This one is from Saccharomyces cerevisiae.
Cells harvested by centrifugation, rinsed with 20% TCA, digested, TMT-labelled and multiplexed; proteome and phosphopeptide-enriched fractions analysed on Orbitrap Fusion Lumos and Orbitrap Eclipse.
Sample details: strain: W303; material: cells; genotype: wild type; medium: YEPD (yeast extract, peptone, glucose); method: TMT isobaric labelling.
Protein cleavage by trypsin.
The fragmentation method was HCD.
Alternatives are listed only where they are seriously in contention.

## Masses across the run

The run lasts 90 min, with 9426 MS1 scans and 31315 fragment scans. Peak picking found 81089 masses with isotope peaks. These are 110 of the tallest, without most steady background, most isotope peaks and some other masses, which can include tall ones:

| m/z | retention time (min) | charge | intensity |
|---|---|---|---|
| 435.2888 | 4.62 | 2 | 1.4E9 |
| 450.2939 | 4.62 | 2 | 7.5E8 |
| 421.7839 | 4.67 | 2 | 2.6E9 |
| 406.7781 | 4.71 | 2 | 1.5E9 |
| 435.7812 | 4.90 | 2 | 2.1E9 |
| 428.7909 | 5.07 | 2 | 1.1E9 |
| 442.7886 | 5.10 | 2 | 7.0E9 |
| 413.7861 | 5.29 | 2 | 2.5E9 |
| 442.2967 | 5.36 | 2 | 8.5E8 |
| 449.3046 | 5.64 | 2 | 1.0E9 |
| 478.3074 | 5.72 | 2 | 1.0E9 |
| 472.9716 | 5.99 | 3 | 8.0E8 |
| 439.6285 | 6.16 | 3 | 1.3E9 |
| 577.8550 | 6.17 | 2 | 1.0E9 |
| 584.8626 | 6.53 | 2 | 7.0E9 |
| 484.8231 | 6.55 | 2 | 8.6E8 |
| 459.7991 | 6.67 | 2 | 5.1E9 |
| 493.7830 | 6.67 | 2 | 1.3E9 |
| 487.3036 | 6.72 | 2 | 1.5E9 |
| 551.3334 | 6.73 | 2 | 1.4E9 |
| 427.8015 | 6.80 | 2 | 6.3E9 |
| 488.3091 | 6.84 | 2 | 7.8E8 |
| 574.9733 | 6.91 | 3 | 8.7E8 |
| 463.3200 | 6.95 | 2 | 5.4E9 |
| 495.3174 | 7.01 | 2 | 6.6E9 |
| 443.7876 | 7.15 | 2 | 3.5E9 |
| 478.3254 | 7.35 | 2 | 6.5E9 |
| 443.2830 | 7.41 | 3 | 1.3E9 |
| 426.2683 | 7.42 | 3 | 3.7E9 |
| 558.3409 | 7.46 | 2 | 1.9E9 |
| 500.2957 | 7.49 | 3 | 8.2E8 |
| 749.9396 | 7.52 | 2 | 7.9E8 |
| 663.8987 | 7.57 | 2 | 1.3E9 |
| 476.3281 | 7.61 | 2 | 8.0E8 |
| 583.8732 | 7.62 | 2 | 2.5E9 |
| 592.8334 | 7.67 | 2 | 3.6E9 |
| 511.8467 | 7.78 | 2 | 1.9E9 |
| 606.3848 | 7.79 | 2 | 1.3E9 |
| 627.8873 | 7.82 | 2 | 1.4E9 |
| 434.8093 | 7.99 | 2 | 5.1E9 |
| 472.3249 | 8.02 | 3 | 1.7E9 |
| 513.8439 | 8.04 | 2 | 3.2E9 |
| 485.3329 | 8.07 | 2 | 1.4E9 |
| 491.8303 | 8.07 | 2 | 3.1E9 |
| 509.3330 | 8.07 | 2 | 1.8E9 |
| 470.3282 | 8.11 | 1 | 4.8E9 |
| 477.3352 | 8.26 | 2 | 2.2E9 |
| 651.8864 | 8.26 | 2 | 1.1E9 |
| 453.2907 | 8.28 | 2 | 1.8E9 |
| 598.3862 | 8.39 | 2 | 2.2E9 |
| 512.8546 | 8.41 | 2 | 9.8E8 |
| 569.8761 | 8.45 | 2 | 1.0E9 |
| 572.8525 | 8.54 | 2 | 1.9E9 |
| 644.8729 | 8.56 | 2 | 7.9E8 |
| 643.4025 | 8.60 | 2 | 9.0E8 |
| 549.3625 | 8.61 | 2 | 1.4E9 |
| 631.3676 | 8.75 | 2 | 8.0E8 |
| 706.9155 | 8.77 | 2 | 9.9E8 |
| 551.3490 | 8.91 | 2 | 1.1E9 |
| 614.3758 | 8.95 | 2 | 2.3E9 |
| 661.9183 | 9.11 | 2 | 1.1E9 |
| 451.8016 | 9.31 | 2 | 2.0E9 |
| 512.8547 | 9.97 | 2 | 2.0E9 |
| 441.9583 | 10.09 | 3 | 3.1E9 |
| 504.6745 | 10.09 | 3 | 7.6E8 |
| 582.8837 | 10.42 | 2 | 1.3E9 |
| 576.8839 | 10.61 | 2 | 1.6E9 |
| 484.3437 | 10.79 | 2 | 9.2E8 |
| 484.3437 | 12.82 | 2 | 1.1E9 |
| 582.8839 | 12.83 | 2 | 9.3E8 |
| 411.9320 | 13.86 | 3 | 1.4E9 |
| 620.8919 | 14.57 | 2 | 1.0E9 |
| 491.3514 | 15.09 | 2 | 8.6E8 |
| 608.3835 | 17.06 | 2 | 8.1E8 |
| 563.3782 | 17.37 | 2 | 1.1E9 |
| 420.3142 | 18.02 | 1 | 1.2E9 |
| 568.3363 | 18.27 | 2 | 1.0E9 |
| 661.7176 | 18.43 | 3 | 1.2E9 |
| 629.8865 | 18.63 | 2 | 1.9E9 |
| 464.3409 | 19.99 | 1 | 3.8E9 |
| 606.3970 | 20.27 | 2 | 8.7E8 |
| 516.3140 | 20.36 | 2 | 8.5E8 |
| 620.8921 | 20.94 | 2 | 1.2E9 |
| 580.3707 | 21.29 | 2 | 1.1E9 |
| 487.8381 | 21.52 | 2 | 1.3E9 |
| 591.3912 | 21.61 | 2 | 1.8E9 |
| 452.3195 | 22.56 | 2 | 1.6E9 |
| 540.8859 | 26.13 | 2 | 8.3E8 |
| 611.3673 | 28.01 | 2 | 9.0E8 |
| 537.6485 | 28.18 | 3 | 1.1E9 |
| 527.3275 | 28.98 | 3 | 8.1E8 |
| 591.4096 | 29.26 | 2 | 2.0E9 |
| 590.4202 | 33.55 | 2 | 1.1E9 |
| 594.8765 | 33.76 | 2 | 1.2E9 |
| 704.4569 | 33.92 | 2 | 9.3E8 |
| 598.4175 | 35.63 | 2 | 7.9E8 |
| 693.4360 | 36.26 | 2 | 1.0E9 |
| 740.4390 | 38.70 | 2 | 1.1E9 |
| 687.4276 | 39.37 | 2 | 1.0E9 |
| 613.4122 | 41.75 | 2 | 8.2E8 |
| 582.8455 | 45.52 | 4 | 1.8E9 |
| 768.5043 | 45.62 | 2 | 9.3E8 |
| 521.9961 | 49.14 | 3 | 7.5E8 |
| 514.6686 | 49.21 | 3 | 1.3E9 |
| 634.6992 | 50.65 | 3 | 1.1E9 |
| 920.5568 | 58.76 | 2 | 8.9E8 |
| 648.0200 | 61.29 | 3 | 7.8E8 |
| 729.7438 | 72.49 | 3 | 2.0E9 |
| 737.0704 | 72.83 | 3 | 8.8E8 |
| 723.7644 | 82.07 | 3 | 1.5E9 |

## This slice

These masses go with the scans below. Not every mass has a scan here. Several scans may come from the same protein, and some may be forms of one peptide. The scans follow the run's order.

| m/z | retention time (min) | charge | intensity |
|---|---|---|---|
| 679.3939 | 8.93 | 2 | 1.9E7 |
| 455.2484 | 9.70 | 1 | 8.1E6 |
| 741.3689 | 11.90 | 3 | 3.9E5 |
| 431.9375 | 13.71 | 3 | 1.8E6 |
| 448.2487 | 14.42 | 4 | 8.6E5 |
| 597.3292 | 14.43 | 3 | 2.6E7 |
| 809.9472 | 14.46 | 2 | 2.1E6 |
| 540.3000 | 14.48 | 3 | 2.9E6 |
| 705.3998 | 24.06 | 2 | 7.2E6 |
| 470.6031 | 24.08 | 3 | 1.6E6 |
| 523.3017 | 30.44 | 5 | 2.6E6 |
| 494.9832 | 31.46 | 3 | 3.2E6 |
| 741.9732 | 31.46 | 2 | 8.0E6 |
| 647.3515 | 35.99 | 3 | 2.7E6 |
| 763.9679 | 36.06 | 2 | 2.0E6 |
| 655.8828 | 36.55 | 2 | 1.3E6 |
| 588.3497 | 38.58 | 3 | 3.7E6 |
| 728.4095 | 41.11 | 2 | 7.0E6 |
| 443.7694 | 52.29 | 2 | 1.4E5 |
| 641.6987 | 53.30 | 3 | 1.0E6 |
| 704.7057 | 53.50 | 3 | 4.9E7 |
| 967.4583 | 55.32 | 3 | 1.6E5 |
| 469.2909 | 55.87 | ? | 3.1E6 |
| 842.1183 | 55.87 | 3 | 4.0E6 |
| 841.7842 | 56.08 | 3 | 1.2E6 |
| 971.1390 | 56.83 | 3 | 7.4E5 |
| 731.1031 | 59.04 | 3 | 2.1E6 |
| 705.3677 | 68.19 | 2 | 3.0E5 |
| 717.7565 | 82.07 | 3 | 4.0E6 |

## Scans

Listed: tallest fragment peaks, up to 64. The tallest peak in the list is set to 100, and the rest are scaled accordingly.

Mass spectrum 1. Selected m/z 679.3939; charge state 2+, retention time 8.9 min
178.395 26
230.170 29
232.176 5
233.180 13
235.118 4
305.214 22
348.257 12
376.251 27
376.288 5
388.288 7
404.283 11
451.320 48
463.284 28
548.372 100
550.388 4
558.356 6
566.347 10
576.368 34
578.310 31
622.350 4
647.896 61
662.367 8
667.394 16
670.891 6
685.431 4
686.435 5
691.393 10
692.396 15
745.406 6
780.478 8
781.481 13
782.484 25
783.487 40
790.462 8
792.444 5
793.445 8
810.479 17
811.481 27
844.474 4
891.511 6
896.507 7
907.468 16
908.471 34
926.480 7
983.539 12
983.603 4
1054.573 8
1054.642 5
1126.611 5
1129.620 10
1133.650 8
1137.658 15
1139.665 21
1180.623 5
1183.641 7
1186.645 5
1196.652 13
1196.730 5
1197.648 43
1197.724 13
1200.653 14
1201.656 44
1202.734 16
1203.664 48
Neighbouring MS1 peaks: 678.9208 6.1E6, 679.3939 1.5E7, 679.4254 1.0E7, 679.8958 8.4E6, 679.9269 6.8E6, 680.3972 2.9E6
Fragment assignments: 305.214 -> intact tag; 348.257 -> a1; 376.251 -> b1; 451.320 -> y1; 463.284 -> b2; 566.347 -> y2; 578.310 -> b3; 667.394 -> y3; 691.393 -> b4; 780.478 -> y4; 792.444 -> b5; 907.468 -> b6
Potential peptides:
- [TMTpro]-ASDITDK[TMTpro] (99%)
Protein: Dynein light chain 1, cytoplasmic (DYN2, Q02647)

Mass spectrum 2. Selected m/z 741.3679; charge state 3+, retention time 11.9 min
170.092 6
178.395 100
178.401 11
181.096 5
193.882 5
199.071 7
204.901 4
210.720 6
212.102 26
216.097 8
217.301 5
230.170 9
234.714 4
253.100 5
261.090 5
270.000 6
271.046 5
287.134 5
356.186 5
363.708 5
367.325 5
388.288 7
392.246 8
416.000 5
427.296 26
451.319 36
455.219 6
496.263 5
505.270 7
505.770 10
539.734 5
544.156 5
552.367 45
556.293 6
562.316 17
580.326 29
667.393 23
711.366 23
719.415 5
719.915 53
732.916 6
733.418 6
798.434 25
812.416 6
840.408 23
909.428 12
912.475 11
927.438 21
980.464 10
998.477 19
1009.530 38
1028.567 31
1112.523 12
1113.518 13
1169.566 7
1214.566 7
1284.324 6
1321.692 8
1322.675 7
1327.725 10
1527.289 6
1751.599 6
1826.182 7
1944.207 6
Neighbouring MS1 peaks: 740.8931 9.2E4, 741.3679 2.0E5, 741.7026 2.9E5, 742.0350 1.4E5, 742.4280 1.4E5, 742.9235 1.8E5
Fragment assignments: 212.102 -> int PN; 216.097 -> int NT; 261.090 -> int ME; 287.134 -> int ANT; 392.246 -> b1; 451.319 -> y1; 496.263 -> y6-H2O²⁺; 505.270 -> y6²⁺; 552.367 -> y2; 562.316 -> b3-H2O; 580.326 -> b3; 667.393 -> y3; 711.366 -> b4; 798.434 -> y4; 812.416 -> a5; 840.408 -> b5; 909.428 -> b6-H2O; 912.475 -> y5; 927.438 -> b6; 980.464 -> b7-H2O; 998.477 -> b7; 1009.530 -> y6; 1112.523 -> b8; 1113.518 -> b8 isotope
Potential peptides:
- [TMTpro]-STSMESANTPNMDTK[TMTpro] (99%)
Protein: SAGA complex subunit SGF73 (SGF73, P53165)

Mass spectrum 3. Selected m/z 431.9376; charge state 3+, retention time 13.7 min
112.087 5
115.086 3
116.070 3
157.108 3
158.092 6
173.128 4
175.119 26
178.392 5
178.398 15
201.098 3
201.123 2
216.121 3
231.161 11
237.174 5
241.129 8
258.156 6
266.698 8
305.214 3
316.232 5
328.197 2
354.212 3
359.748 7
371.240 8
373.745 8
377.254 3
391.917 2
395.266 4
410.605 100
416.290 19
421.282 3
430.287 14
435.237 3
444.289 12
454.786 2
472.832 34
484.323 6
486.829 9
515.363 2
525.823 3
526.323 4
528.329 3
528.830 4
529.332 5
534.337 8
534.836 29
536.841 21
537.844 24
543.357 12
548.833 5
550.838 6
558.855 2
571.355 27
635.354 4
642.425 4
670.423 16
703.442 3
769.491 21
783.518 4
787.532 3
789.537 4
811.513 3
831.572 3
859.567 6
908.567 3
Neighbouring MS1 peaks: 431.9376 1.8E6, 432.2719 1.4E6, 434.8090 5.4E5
Fragment assignments: 112.087 -> imm(R-NH3); 157.108 -> y1-H2O; 158.092 -> y1-NH3; 175.119 -> y1; 231.161 -> b1²⁺; 258.156 -> y2-CH4SO; 305.214 -> intact tag; 371.240 -> y3-CH4SO; 373.745 -> b4²⁺; 410.605 -> p-CH4SO³⁺; 421.282 -> b5-H2O²⁺; 430.287 -> b5²⁺; 435.237 -> y3; 484.323 -> y4-CH4SO; 486.829 -> b6²⁺; 543.357 -> b2-NH3; 571.355 -> y5-CH4SO; 635.354 -> y5; 642.425 -> b3-NH3; 670.423 -> y6-CH4SO; 769.491 -> y7-CH4SO; 831.572 -> a5; 859.567 -> b5
Potential peptides:
- [TMTpro]-RVVSLIM[Oxidation]R (99%)
Protein: Protein SSP120 (SSP120, P39931)

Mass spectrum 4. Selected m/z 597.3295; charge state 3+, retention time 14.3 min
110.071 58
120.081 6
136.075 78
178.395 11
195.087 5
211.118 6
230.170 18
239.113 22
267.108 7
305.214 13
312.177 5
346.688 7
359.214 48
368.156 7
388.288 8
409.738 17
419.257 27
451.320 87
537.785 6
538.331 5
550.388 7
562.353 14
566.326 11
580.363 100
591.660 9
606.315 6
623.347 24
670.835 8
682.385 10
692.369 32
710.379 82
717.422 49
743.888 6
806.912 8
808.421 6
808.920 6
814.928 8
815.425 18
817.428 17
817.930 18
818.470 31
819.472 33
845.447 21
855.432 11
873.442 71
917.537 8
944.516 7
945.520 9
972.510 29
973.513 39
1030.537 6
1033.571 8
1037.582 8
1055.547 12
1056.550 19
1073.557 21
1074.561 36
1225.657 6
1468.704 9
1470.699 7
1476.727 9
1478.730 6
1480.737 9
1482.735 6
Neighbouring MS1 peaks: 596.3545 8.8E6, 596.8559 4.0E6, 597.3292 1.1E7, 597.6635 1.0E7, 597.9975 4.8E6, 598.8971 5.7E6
Fragment assignments: 110.071 -> imm(H); 120.081 -> imm(F); 136.075 -> imm(Y); 211.118 -> int TH-CO; 239.113 -> int TH; 267.108 -> int HE; 305.214 -> intact tag; 359.214 -> y3²⁺; 368.156 -> int THE; 409.738 -> y4²⁺; 419.257 -> b1; 451.320 -> y1; 538.331 -> a2; 562.353 -> y2-H2O; 566.326 -> b2; 580.363 -> y2; 606.315 -> b3-NH3; 623.347 -> b3; 682.385 -> a4; 692.369 -> b4-H2O; 710.379 -> b4; 717.422 -> y3; 818.470 -> y4; 819.472 -> y4 isotope; 845.447 -> a5; 855.432 -> b5-H2O; 873.442 -> b5; 917.537 -> y5; 944.516 -> a6; 972.510 -> b6; 1055.547 -> b7-H2O; 1073.557 -> b7
Potential peptides:
- [TMTpro]-NFGSYVTHEK[TMTpro] (99%)
Protein: Dynein light chain 1, cytoplasmic (DYN2, Q02647)

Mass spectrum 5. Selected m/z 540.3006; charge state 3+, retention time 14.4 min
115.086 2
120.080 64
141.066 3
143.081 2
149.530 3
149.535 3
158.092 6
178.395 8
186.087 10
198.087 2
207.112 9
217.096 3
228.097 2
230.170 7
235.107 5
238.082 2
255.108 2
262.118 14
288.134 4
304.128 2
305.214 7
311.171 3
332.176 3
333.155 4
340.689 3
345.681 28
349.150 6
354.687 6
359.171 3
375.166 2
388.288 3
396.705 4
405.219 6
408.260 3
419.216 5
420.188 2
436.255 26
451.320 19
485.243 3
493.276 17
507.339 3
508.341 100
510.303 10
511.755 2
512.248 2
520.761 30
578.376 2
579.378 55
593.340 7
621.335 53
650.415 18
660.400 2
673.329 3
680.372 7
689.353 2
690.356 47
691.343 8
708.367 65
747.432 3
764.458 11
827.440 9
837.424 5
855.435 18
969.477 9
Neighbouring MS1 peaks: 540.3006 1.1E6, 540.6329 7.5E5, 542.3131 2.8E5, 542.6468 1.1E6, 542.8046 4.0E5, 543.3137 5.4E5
Fragment assignments: 115.086 -> int AA-CO; 120.080 -> imm(F); 143.081 -> int AA; 158.092 -> int GQ-CO; 186.087 -> int GQ; 207.112 -> int SF-CO; 217.096 -> int SF-H2O; 235.107 -> int SF; 262.118 -> int FN; 305.214 -> intact tag; 333.155 -> int FNA; 349.150 -> int SFN; 408.260 -> a1; 420.188 -> int GQSF; 436.255 -> b1; 451.320 -> y1; 493.276 -> b2; 508.341 -> y2; 579.378 -> y3; 593.340 -> a3; 621.335 -> b3; 650.415 -> y4; 680.372 -> a4; 690.356 -> b4-H2O; 691.343 -> b4-NH3; 708.367 -> b4; 747.432 -> y5-NH3; 764.458 -> y5; 827.440 -> a5; 837.424 -> b5-H2O; 855.435 -> b5; 969.477 -> b6
Potential peptides:
- [TMTpro]-MGQSFNAAGK[TMTpro] (99%)
Protein: Mitochondrial import inner membrane translocase subunit TIM10 (TIM10, P87108)

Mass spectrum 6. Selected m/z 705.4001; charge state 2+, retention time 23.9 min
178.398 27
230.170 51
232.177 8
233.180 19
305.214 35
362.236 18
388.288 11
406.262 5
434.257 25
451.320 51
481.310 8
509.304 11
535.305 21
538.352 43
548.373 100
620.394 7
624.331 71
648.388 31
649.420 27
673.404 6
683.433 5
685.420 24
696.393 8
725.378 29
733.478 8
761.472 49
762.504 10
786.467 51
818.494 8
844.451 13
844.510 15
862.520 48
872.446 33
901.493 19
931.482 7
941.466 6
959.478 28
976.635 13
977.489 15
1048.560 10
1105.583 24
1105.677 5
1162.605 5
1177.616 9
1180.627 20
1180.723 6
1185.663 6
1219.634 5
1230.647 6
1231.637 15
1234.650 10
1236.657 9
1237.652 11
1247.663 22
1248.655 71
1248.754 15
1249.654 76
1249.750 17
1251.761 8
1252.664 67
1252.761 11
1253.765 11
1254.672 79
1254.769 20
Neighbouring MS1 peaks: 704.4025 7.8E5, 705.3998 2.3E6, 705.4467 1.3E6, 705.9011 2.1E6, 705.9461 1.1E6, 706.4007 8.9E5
Fragment assignments: 305.214 -> intact tag; 362.236 -> b1; 451.320 -> y1; 481.310 -> a2; 509.304 -> b2; 538.352 -> y2; 624.331 -> b3; 685.420 -> y3; 696.393 -> p-H2O²⁺; 725.378 -> b4; 786.467 -> y4; 844.451 -> a5; 872.446 -> b5; 901.493 -> y5; 931.482 -> a6; 941.466 -> b6-H2O; 959.478 -> b6; 1048.560 -> y6
Potential peptides:
- [TMTpro]-GFDTFSK[TMTpro] (99%)
Protein: Chromatin modification-related protein EAF6 (EAF6, P47128)

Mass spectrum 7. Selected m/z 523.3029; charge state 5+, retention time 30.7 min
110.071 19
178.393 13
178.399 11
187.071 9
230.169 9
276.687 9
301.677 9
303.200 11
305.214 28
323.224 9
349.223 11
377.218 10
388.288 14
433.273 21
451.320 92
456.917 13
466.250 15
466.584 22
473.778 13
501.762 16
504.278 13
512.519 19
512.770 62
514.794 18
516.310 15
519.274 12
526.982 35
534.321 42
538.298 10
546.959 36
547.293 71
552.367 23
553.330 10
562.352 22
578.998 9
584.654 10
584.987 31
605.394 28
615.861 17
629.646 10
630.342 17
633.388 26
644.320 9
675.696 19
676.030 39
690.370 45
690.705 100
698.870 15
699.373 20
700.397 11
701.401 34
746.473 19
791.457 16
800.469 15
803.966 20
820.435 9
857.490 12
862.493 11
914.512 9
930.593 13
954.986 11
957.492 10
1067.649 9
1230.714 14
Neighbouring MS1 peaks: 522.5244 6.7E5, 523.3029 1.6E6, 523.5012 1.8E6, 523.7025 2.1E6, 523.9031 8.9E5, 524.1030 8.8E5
Fragment assignments: no assignments
Potential peptides: no peptide assigned

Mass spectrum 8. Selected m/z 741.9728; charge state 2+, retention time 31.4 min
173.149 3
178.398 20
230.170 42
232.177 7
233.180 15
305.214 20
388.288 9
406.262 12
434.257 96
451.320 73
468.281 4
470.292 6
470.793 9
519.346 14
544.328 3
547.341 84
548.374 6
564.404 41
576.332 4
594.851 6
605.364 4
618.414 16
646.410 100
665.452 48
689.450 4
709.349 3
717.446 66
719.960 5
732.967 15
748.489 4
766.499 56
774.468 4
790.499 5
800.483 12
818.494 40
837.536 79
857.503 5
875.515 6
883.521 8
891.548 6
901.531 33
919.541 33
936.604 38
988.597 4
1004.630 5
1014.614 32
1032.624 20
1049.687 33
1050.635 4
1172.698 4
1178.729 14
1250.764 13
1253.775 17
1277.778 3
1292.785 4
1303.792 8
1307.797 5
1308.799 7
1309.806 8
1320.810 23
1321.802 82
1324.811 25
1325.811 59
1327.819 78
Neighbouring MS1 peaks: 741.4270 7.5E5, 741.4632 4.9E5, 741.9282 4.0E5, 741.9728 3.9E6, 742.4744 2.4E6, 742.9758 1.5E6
Fragment assignments: 305.214 -> intact tag; 406.262 -> a1; 434.257 -> b1; 451.320 -> y1; 519.346 -> a2; 547.341 -> b2; 564.404 -> y2; 618.414 -> a3; 646.410 -> b3; 665.452 -> y3; 689.450 -> a4; 717.446 -> b4; 732.967 -> p-H2O²⁺; 748.489 -> y4-H2O; 766.499 -> y4; 790.499 -> a5; 800.483 -> b5-H2O; 818.494 -> b5; 837.536 -> y5; 891.548 -> a6; 901.531 -> b6-H2O; 919.541 -> b6; 936.604 -> y6; 1004.630 -> a7; 1014.614 -> b7-H2O; 1032.624 -> b7; 1049.687 -> y7
Potential peptides:
- [TMTpro]-ELVATTLK[TMTpro] (99%)
Protein: Ribosome biogenesis protein RLP24 (RLP24, Q07915)

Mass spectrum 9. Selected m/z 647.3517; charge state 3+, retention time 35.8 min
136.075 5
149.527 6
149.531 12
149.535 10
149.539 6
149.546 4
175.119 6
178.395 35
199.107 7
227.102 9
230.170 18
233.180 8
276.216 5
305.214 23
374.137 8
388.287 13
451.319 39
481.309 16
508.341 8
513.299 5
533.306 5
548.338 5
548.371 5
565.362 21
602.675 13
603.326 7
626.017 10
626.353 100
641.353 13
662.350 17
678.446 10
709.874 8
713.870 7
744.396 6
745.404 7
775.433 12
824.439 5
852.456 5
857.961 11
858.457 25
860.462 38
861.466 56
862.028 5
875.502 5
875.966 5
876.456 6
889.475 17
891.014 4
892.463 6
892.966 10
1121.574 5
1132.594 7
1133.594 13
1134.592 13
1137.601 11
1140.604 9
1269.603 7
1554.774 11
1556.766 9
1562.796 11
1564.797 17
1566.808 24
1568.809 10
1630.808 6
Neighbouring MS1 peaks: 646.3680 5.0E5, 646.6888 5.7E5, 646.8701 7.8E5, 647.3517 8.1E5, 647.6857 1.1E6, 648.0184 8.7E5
Fragment assignments: no assignments
Potential peptides: not identified

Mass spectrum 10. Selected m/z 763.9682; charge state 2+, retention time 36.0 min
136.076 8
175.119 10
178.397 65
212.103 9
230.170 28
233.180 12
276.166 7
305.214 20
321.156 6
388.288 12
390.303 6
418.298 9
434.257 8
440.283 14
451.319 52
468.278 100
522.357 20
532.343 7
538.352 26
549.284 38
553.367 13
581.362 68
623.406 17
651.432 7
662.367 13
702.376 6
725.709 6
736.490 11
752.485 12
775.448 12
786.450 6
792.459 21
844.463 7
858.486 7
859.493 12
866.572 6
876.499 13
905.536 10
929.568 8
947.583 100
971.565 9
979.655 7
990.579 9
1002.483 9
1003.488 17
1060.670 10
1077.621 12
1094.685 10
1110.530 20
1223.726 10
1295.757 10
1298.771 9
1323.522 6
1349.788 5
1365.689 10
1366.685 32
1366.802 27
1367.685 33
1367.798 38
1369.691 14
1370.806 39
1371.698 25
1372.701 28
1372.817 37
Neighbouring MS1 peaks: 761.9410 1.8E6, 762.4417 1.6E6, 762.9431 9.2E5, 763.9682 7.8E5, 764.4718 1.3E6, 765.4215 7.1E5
Fragment assignments: 305.214 -> intact tag; 434.257 -> b1; 451.319 -> y1; 538.352 -> y2; 549.284 -> b2; 651.432 -> y3; 662.367 -> b3; 752.485 -> y4; 775.448 -> b4; 858.486 -> b5-H2O; 876.499 -> b5; 971.565 -> b6-H2O
Potential peptides:
- [TMTpro]-EDILTISK[TMTpro] (99%)
Protein: Dynein light chain 1, cytoplasmic (DYN2, Q02647)

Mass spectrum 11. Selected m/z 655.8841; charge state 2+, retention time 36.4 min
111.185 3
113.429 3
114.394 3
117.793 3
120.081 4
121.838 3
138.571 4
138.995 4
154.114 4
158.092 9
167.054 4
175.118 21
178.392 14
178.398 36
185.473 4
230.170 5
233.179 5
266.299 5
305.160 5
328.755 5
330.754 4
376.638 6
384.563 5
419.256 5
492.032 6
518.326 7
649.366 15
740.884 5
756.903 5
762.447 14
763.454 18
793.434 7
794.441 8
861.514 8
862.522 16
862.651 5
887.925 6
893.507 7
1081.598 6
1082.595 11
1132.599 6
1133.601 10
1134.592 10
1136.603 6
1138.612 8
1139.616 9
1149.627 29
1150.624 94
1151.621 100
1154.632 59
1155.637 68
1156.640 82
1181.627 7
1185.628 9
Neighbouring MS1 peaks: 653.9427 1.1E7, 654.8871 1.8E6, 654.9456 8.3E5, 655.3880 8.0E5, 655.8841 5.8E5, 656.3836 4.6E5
Fragment assignments: 120.081 -> imm(F); 158.092 -> y1-NH3; 175.118 -> y1; 305.160 -> y2-NH3; 419.256 -> b1; 518.326 -> b2; 649.366 -> b3; 762.447 -> b4; 793.434 -> y6; 861.514 -> b5
Potential peptides:
- [TMTpro]-NVMLVQFR (85%)
- none of these (15%)
Protein: EKC/KEOPS complex subunit PCC1 (PCC1, Q3E833)

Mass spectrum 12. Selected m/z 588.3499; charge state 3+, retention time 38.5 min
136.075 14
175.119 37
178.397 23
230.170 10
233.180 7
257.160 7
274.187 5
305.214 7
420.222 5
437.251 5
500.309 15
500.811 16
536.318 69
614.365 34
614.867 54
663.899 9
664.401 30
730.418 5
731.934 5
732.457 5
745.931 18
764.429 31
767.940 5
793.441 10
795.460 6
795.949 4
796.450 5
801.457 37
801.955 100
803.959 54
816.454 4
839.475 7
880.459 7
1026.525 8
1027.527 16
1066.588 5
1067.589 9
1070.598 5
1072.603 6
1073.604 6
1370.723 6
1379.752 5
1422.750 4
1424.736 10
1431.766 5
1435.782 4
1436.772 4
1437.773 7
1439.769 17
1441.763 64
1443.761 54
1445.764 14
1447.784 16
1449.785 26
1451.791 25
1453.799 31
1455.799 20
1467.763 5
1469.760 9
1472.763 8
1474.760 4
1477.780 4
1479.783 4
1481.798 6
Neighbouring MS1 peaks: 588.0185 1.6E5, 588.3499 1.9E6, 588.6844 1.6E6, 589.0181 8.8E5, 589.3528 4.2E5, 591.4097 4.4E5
Fragment assignments: 136.075 -> imm(Y); 175.119 -> y1; 257.160 -> y2-NH3; 274.187 -> y2; 305.214 -> intact tag; 420.222 -> y3-NH3; 437.251 -> y3; 500.309 -> b3²⁺; 500.811 -> b3²⁺ isotope; 536.318 -> y4; 614.365 -> b5²⁺; 663.899 -> b6²⁺; 764.429 -> y6; 1026.525 -> y8
Potential peptides:
- [TMTpro]-K[TMTpro]FDLDVYVR (99%)
Protein: COMPASS component SHG1 (SHG1, P38337)

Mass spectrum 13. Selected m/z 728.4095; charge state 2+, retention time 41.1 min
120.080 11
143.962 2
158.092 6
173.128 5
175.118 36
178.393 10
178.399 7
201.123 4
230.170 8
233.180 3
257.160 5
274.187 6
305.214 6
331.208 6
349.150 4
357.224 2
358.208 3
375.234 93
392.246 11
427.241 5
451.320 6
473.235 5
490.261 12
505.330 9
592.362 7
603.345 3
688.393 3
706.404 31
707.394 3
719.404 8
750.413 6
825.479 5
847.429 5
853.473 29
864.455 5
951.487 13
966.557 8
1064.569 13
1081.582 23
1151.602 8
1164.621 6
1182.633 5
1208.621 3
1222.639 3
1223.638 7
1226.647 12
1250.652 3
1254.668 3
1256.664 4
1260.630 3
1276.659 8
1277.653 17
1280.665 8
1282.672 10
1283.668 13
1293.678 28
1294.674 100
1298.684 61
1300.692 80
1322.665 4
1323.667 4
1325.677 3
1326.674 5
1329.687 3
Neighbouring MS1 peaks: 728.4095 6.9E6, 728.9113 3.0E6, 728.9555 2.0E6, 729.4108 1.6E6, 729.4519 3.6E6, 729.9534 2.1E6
Fragment assignments: 120.080 -> imm(F); 158.092 -> y1-NH3; 173.128 -> int LS-CO; 175.118 -> y1; 201.123 -> int LS; 257.160 -> y2-NH3; 274.187 -> y2; 305.214 -> intact tag; 349.150 -> int SNF; 357.224 -> y3-H2O; 358.208 -> y3-NH3; 375.234 -> y3; 392.246 -> b1; 473.235 -> y4-NH3; 490.261 -> y4; 505.330 -> b2; 592.362 -> b3; 603.345 -> y5; 688.393 -> b4-H2O; 706.404 -> b4; 719.404 -> p-H2O²⁺; 750.413 -> y6; 825.479 -> a5; 847.429 -> y7-NH3; 853.473 -> b5; 864.455 -> y7; 951.487 -> y8; 966.557 -> b6; 1064.569 -> y9; 1081.582 -> b7; 1164.621 -> b8-H2O; 1182.633 -> b8
Potential peptides:
- [TMTpro]-SLSNFIDTVR (99%)
Protein: Protein disulfide isomerase MPD2 (MPD2, Q99316)

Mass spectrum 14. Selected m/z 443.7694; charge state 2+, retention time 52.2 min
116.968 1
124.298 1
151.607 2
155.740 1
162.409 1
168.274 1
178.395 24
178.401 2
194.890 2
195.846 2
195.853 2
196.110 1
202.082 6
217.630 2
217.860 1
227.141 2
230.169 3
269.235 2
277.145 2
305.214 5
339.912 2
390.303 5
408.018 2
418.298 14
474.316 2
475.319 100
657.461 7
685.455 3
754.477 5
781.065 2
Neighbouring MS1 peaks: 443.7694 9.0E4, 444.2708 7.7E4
Fragment assignments: no assignments
Potential peptides: no reliable match

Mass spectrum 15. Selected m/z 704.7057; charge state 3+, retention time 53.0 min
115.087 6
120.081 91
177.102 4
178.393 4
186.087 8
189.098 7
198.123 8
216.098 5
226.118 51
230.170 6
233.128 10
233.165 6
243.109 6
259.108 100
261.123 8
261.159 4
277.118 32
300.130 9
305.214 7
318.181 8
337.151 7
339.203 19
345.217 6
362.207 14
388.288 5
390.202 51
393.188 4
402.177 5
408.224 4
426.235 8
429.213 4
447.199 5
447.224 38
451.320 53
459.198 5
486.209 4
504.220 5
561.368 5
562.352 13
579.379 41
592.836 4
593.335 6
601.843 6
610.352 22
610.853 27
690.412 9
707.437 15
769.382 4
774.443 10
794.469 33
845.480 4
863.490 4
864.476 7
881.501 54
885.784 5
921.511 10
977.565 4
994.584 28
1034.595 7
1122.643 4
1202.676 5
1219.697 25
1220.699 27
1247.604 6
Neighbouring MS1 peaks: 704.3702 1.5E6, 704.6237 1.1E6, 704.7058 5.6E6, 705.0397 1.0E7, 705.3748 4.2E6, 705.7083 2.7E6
Fragment assignments: 120.081 -> imm(F); 186.087 -> int GQ; 198.123 -> int QP-CO; 216.098 -> int SQ; 226.118 -> int QP; 233.165 -> int FL-CO; 243.109 -> int GGQ; 259.108 -> b2-H2O; 261.159 -> int FL; 277.118 -> b2; 300.130 -> int GGGQ; 305.214 -> intact tag; 318.181 -> int FLG; 339.203 -> int PQL; 362.207 -> a3; 390.202 -> b3; 426.235 -> int PQLS; 429.213 -> b4-H2O; 447.224 -> b4; 451.320 -> y1; 561.368 -> y2-H2O; 562.352 -> y2-NH3; 579.379 -> y2; 601.843 -> y8-NH3²⁺; 610.352 -> y8²⁺; 610.853 -> y8²⁺ isotope; 690.412 -> y3-NH3; 707.437 -> y3; 794.469 -> y4; 863.490 -> y5-H2O; 864.476 -> y5-NH3; 881.501 -> y5; 977.565 -> y6-NH3; 994.584 -> y6; 1122.643 -> y7; 1202.676 -> y8-NH3; 1219.697 -> y8; 1220.699 -> y8 isotope
Potential peptides:
- [Acetyl]-SFLGFGGGQPQLSSQQK[TMTpro] (99%)
Protein: Mitochondrial import inner membrane translocase subunit TIM10 (TIM10, P87108)

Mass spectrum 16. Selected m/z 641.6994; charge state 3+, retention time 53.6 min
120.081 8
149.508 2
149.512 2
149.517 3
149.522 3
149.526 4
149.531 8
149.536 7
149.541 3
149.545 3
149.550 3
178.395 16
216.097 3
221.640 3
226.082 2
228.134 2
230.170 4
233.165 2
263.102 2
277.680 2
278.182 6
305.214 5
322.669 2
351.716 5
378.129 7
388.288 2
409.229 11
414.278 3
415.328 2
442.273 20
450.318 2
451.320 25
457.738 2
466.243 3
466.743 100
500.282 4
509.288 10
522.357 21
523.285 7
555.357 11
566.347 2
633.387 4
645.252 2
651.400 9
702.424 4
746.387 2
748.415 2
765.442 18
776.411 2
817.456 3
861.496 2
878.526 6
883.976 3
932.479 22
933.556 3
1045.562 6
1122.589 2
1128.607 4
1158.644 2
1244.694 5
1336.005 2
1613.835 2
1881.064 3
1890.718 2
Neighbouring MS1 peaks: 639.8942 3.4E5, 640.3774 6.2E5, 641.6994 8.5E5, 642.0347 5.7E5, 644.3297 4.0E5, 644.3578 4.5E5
Fragment assignments: 120.081 -> imm(F); 221.640 -> b1²⁺; 228.134 -> int LN; 263.102 -> int FD; 278.182 -> b2²⁺; 305.214 -> intact tag; 351.716 -> b3²⁺; 378.129 -> int FDD; 409.229 -> b4²⁺; 414.278 -> a1; 442.273 -> b1; 451.320 -> y1; 457.738 -> b5-H2O²⁺; 466.743 -> b5²⁺; 522.357 -> y2; 523.285 -> b6²⁺; 555.357 -> b2; 633.387 -> y3-H2O; 651.400 -> y3; 702.424 -> b3; 748.415 -> y4-NH3; 765.442 -> y4; 817.456 -> b4; 861.496 -> y5-NH3; 878.526 -> y5; 932.479 -> b5; 1045.562 -> b6; 1158.644 -> b7
Potential peptides:
- [TMTpro]-HLFDDILNEAK[TMTpro] (99%)
Protein: Mitochondrial chaperone BCS1 (BCS1, P32839)

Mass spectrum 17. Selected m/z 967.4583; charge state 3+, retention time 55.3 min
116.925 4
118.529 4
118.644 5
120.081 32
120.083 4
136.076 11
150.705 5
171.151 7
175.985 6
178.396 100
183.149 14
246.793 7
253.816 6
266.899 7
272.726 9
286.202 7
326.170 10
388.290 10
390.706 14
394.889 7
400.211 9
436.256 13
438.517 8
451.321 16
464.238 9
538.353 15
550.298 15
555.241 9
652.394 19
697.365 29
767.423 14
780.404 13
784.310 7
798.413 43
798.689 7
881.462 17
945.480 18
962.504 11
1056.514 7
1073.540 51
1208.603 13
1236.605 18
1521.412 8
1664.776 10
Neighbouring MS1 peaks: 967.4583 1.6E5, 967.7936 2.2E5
Fragment assignments: 120.081 -> imm(F); 136.076 -> imm(Y); 326.170 -> int PLD; 436.256 -> b1; 451.321 -> y1; 538.353 -> y2; 550.298 -> b2; 555.241 -> int PLDND; 652.394 -> y3; 697.365 -> b3; 767.423 -> y4; 780.404 -> b4-H2O; 798.413 -> b4; 881.462 -> y5; 945.480 -> b5; 1056.514 -> b6-NH3; 1073.540 -> b6; 1208.603 -> a7; 1236.605 -> b7; 1664.776 -> y12
Potential peptides:
- [TMTpro]-MNFTFQYPLDNDNDNDNSK[TMTpro] (99%)
Protein: AP-1-like transcription factor YAP1 (YAP1, P19880)

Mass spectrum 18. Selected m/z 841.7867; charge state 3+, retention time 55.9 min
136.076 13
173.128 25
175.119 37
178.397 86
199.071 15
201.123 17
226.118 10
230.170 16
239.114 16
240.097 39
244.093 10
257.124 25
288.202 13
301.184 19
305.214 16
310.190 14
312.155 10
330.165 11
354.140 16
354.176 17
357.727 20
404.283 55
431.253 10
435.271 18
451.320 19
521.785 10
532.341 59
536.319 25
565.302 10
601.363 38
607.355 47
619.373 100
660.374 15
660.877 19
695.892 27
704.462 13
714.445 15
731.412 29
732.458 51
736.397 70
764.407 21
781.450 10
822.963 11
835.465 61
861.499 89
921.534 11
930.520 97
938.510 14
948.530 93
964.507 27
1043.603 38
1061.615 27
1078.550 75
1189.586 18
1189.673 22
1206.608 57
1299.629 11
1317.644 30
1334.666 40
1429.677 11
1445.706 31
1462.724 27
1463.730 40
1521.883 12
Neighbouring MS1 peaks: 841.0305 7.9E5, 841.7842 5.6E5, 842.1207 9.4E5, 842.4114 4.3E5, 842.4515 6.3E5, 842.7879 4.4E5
Fragment assignments: 173.128 -> int SL-CO; 175.119 -> y1; 201.123 -> int SL; 244.093 -> int NE; 257.124 -> int QQ; 288.202 -> y2; 305.214 -> intact tag; 312.155 -> int SLE-H2O; 330.165 -> int SLE; 404.283 -> b1; 435.271 -> y3; 532.341 -> b2; 536.319 -> y4; 601.363 -> b3-H2O; 607.355 -> y5; 619.373 -> b3; 704.462 -> a4; 714.445 -> b4-H2O; 732.458 -> b4; 736.397 -> y6; 835.465 -> y7; 861.499 -> b5; 930.520 -> b6-H2O; 948.530 -> b6; 964.507 -> y8; 1043.603 -> b7-H2O; 1061.615 -> b7; 1078.550 -> y9; 1189.586 -> y10-NH3; 1189.673 -> b8; 1206.608 -> y10; 1317.644 -> y11-NH3; 1334.666 -> y11; 1445.706 -> y12-NH3; 1462.724 -> y12; 1463.730 -> y12 isotope
Potential peptides:
- [TMTpro]-VQSLESIQQQNEVEATFLR (99%)
Protein: AP-1-like transcription factor YAP1 (YAP1, P19880)

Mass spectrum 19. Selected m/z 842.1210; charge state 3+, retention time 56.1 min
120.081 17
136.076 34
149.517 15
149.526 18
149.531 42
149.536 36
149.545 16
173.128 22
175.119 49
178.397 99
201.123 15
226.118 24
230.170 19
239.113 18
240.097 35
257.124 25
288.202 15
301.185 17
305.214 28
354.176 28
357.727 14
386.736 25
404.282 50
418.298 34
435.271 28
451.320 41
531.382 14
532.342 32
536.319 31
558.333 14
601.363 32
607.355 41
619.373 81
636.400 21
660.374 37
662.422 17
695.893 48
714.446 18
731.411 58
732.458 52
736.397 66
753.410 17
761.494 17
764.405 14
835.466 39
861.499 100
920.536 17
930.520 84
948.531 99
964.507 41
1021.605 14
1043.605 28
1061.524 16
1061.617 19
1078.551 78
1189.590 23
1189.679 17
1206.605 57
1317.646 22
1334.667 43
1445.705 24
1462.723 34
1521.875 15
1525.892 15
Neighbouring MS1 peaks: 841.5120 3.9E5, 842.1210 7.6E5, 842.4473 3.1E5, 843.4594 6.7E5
Fragment assignments: 120.081 -> imm(F); 173.128 -> int SL-CO; 175.119 -> y1; 201.123 -> int SL; 257.124 -> int QQ; 288.202 -> y2; 305.214 -> intact tag; 404.282 -> b1; 435.271 -> y3; 532.342 -> b2; 536.319 -> y4; 601.363 -> b3-H2O; 607.355 -> y5; 619.373 -> b3; 714.446 -> b4-H2O; 732.458 -> b4; 736.397 -> y6; 835.466 -> y7; 861.499 -> b5; 920.536 -> a6; 930.520 -> b6-H2O; 948.531 -> b6; 964.507 -> y8; 1043.605 -> b7-H2O; 1061.524 -> y9-NH3; 1061.617 -> b7; 1078.551 -> y9; 1189.590 -> y10-NH3; 1189.679 -> b8; 1206.605 -> y10; 1317.646 -> y11-NH3; 1334.667 -> y11; 1445.705 -> y12-NH3; 1462.723 -> y12
Potential peptides:
- [TMTpro]-VQSLESIQQQNEVEATFLR isolated at M+1 (99%)
Protein: AP-1-like transcription factor YAP1 (YAP1, P19880)

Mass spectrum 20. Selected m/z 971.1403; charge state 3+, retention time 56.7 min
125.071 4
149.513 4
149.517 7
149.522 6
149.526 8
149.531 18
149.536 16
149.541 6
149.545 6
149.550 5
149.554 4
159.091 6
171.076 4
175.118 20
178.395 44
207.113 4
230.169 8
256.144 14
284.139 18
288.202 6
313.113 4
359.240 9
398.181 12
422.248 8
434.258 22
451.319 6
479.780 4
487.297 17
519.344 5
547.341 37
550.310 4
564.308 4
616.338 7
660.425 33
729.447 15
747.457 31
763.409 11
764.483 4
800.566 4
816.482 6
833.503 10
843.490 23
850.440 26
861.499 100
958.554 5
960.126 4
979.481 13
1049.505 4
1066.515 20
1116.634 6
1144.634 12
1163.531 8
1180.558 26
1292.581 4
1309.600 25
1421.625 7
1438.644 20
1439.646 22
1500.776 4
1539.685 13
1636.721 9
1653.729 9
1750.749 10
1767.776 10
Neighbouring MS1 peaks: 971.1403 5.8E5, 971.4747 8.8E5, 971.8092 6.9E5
Fragment assignments: 159.091 -> imm(W); 175.118 -> y1; 256.144 -> int PW-CO; 284.139 -> int PW; 288.202 -> y2; 359.240 -> y3; 398.181 -> int NPW; 434.258 -> b1; 487.297 -> y4; 519.344 -> a2; 547.341 -> b2; 616.338 -> y5; 660.425 -> b3; 729.447 -> b4-H2O; 747.457 -> b4; 763.409 -> y6; 833.503 -> a5; 843.490 -> b5-H2O; 850.440 -> y7; 861.499 -> b5; 958.554 -> b6; 979.481 -> y8; 1066.515 -> y9; 1116.634 -> a7; 1144.634 -> b7; 1163.531 -> y10-NH3; 1180.558 -> y10; 1292.581 -> y11-NH3; 1309.600 -> y11; 1421.625 -> y12-NH3; 1438.644 -> y12; 1439.646 -> y12 isotope; 1539.685 -> y13; 1636.721 -> y14-NH3; 1653.729 -> y14; 1750.749 -> y15-NH3; 1767.776 -> y15
Potential peptides:
- [TMTpro]-EILSNPWNNTEENSESFEQALR (99%)
Protein: COMPASS component SHG1 (SHG1, P38337)

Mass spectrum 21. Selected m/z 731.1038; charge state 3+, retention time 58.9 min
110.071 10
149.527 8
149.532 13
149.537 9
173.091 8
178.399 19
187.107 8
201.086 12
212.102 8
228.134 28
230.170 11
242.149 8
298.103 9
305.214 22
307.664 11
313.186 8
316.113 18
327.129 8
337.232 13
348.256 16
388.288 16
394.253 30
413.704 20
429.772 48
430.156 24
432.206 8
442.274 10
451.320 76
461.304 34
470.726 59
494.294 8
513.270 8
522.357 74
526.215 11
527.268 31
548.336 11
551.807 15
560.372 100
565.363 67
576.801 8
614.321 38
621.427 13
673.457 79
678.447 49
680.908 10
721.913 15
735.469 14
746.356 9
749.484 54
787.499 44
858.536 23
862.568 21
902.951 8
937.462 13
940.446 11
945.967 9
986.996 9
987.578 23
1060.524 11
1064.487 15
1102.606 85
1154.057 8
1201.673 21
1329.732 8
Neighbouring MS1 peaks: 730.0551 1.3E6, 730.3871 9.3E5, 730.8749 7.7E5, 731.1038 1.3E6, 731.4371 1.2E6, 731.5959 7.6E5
Fragment assignments: 173.091 -> int AE-CO; 201.086 -> int AE; 228.134 -> int IN; 242.149 -> int QL; 298.103 -> int AED-H2O; 305.214 -> intact tag; 313.186 -> int QLA; 316.113 -> int AED; 430.156 -> int NAED; 451.320 -> y1; 461.304 -> b2; 548.336 -> y2-NH3; 560.372 -> b3; 565.363 -> y2; 673.457 -> b4; 678.447 -> y3; 749.484 -> y4; 787.499 -> b5; 858.536 -> b6; 862.568 -> y5; 987.578 -> b7; 1102.606 -> b8; 1201.673 -> b9; 1329.732 -> b10
Potential peptides:
- [TMTpro]-GVVINAEDVQLALNK[TMTpro] (99%)
Protein: AP-1-like transcription factor YAP1 (YAP1, P19880)

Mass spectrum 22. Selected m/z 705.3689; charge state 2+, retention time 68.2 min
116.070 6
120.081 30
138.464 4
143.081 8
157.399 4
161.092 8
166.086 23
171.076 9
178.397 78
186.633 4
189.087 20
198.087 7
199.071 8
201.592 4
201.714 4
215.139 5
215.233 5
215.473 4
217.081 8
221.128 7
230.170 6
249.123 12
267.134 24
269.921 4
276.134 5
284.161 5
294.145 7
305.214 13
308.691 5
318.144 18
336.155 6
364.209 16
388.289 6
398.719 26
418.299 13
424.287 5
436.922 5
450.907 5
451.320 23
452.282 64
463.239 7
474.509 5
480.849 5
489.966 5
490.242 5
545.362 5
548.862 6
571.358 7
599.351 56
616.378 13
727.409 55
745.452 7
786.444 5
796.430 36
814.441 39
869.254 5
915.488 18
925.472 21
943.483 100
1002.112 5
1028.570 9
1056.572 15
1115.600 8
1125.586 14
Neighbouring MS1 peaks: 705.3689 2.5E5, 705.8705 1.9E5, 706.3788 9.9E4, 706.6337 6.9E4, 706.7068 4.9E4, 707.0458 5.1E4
Fragment assignments: 120.081 -> imm(F); 161.092 -> int ST-CO; 166.086 -> y1; 171.076 -> int ST-H2O; 189.087 -> int ST; 199.071 -> int SE-H2O; 217.081 -> int SE; 249.123 -> y2-H2O; 267.134 -> y2; 276.134 -> int FQ; 305.214 -> intact tag; 336.155 -> y3-H2O; 424.287 -> a1; 452.282 -> b1; 571.358 -> a2; 599.351 -> b2; 727.409 -> b3; 786.444 -> a4; 796.430 -> b4-H2O; 814.441 -> b4; 915.488 -> a5; 925.472 -> b5-H2O; 943.483 -> b5; 1028.570 -> a6; 1056.572 -> b6; 1125.586 -> b7-H2O
Potential peptides:
- [TMTpro]-FFQSELSTF (99%)
Protein: E3 ubiquitin-protein ligase HEL2 (HEL2, Q05580)

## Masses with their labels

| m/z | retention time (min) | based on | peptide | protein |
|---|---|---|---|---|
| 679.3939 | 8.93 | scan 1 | [TMTpro]-ASDITDK[TMTpro] | DYN2 |
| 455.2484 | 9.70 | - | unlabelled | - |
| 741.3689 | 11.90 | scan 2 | [TMTpro]-STSMESANTPNMDTK[TMTpro] | SGF73 |
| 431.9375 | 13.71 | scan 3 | [TMTpro]-RVVSLIM[Oxidation]R | SSP120 |
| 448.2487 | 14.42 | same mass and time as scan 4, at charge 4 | [TMTpro]-NFGSYVTHEK[TMTpro] | DYN2 |
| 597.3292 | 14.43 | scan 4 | [TMTpro]-NFGSYVTHEK[TMTpro] | DYN2 |
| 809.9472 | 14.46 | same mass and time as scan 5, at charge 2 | [TMTpro]-MGQSFNAAGK[TMTpro] | TIM10 |
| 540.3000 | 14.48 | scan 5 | [TMTpro]-MGQSFNAAGK[TMTpro] | TIM10 |
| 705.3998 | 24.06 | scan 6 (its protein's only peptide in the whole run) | [TMTpro]-GFDTFSK[TMTpro] | EAF6 (rests on one peptide) |
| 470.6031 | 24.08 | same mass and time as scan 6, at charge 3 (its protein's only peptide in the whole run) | [TMTpro]-GFDTFSK[TMTpro] | EAF6 (rests on one peptide) |
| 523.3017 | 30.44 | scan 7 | unlabelled | - |
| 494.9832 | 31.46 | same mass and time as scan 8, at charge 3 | [TMTpro]-ELVATTLK[TMTpro] | RLP24 |
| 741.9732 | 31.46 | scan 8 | [TMTpro]-ELVATTLK[TMTpro] | RLP24 |
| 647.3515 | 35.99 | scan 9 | unlabelled | - |
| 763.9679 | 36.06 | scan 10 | [TMTpro]-EDILTISK[TMTpro] | DYN2 |
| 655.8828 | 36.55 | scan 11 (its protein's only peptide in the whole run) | [TMTpro]-NVMLVQFR | PCC1 (rests on one peptide) |
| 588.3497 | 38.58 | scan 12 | [TMTpro]-K[TMTpro]FDLDVYVR | SHG1 |
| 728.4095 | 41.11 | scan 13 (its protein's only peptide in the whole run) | [TMTpro]-SLSNFIDTVR | MPD2 (rests on one peptide) |
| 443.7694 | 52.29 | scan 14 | unlabelled | - |
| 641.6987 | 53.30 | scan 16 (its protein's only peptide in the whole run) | [TMTpro]-HLFDDILNEAK[TMTpro] | BCS1 (rests on one peptide) |
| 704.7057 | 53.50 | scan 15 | [Acetyl]-SFLGFGGGQPQLSSQQK[TMTpro] | TIM10 |
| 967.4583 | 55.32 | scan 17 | [TMTpro]-MNFTFQYPLDNDNDNDNSK[TMTpro] | YAP1 |
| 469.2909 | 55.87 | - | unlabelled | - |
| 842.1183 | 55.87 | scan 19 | [TMTpro]-VQSLESIQQQNEVEATFLR isolated at M+1 | YAP1 |
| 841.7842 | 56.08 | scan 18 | [TMTpro]-VQSLESIQQQNEVEATFLR | YAP1 |
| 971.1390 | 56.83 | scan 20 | [TMTpro]-EILSNPWNNTEENSESFEQALR | SHG1 |
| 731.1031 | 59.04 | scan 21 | [TMTpro]-GVVINAEDVQLALNK[TMTpro] | YAP1 |
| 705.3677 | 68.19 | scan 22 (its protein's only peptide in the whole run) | [TMTpro]-FFQSELSTF | HEL2 (rests on one peptide) |
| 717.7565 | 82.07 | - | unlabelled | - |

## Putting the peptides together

- Scans 1, 4 and 10: 3 peptides of Dynein light chain 1, cytoplasmic (DYN2, Q02647). These scans cover residues 13-19, 22-29 and 64-73 of its 92 residues.
- Scans 5 and 15: 2 peptides of Mitochondrial import inner membrane translocase subunit TIM10 (TIM10, P87108). These scans cover residues 2-18 and 83-92 of its 93 residues.
- Scans 12 and 20: 2 peptides of COMPASS component SHG1 (SHG1, P38337). These scans cover residues 27-48 and 103-111 of its 142 residues.
- Scans 17, 18, 19 and 21: 3 peptides of AP-1-like transcription factor YAP1 (YAP1, P19880). These scans cover residues 96-114, 178-196 and 633-647 of its 650 residues.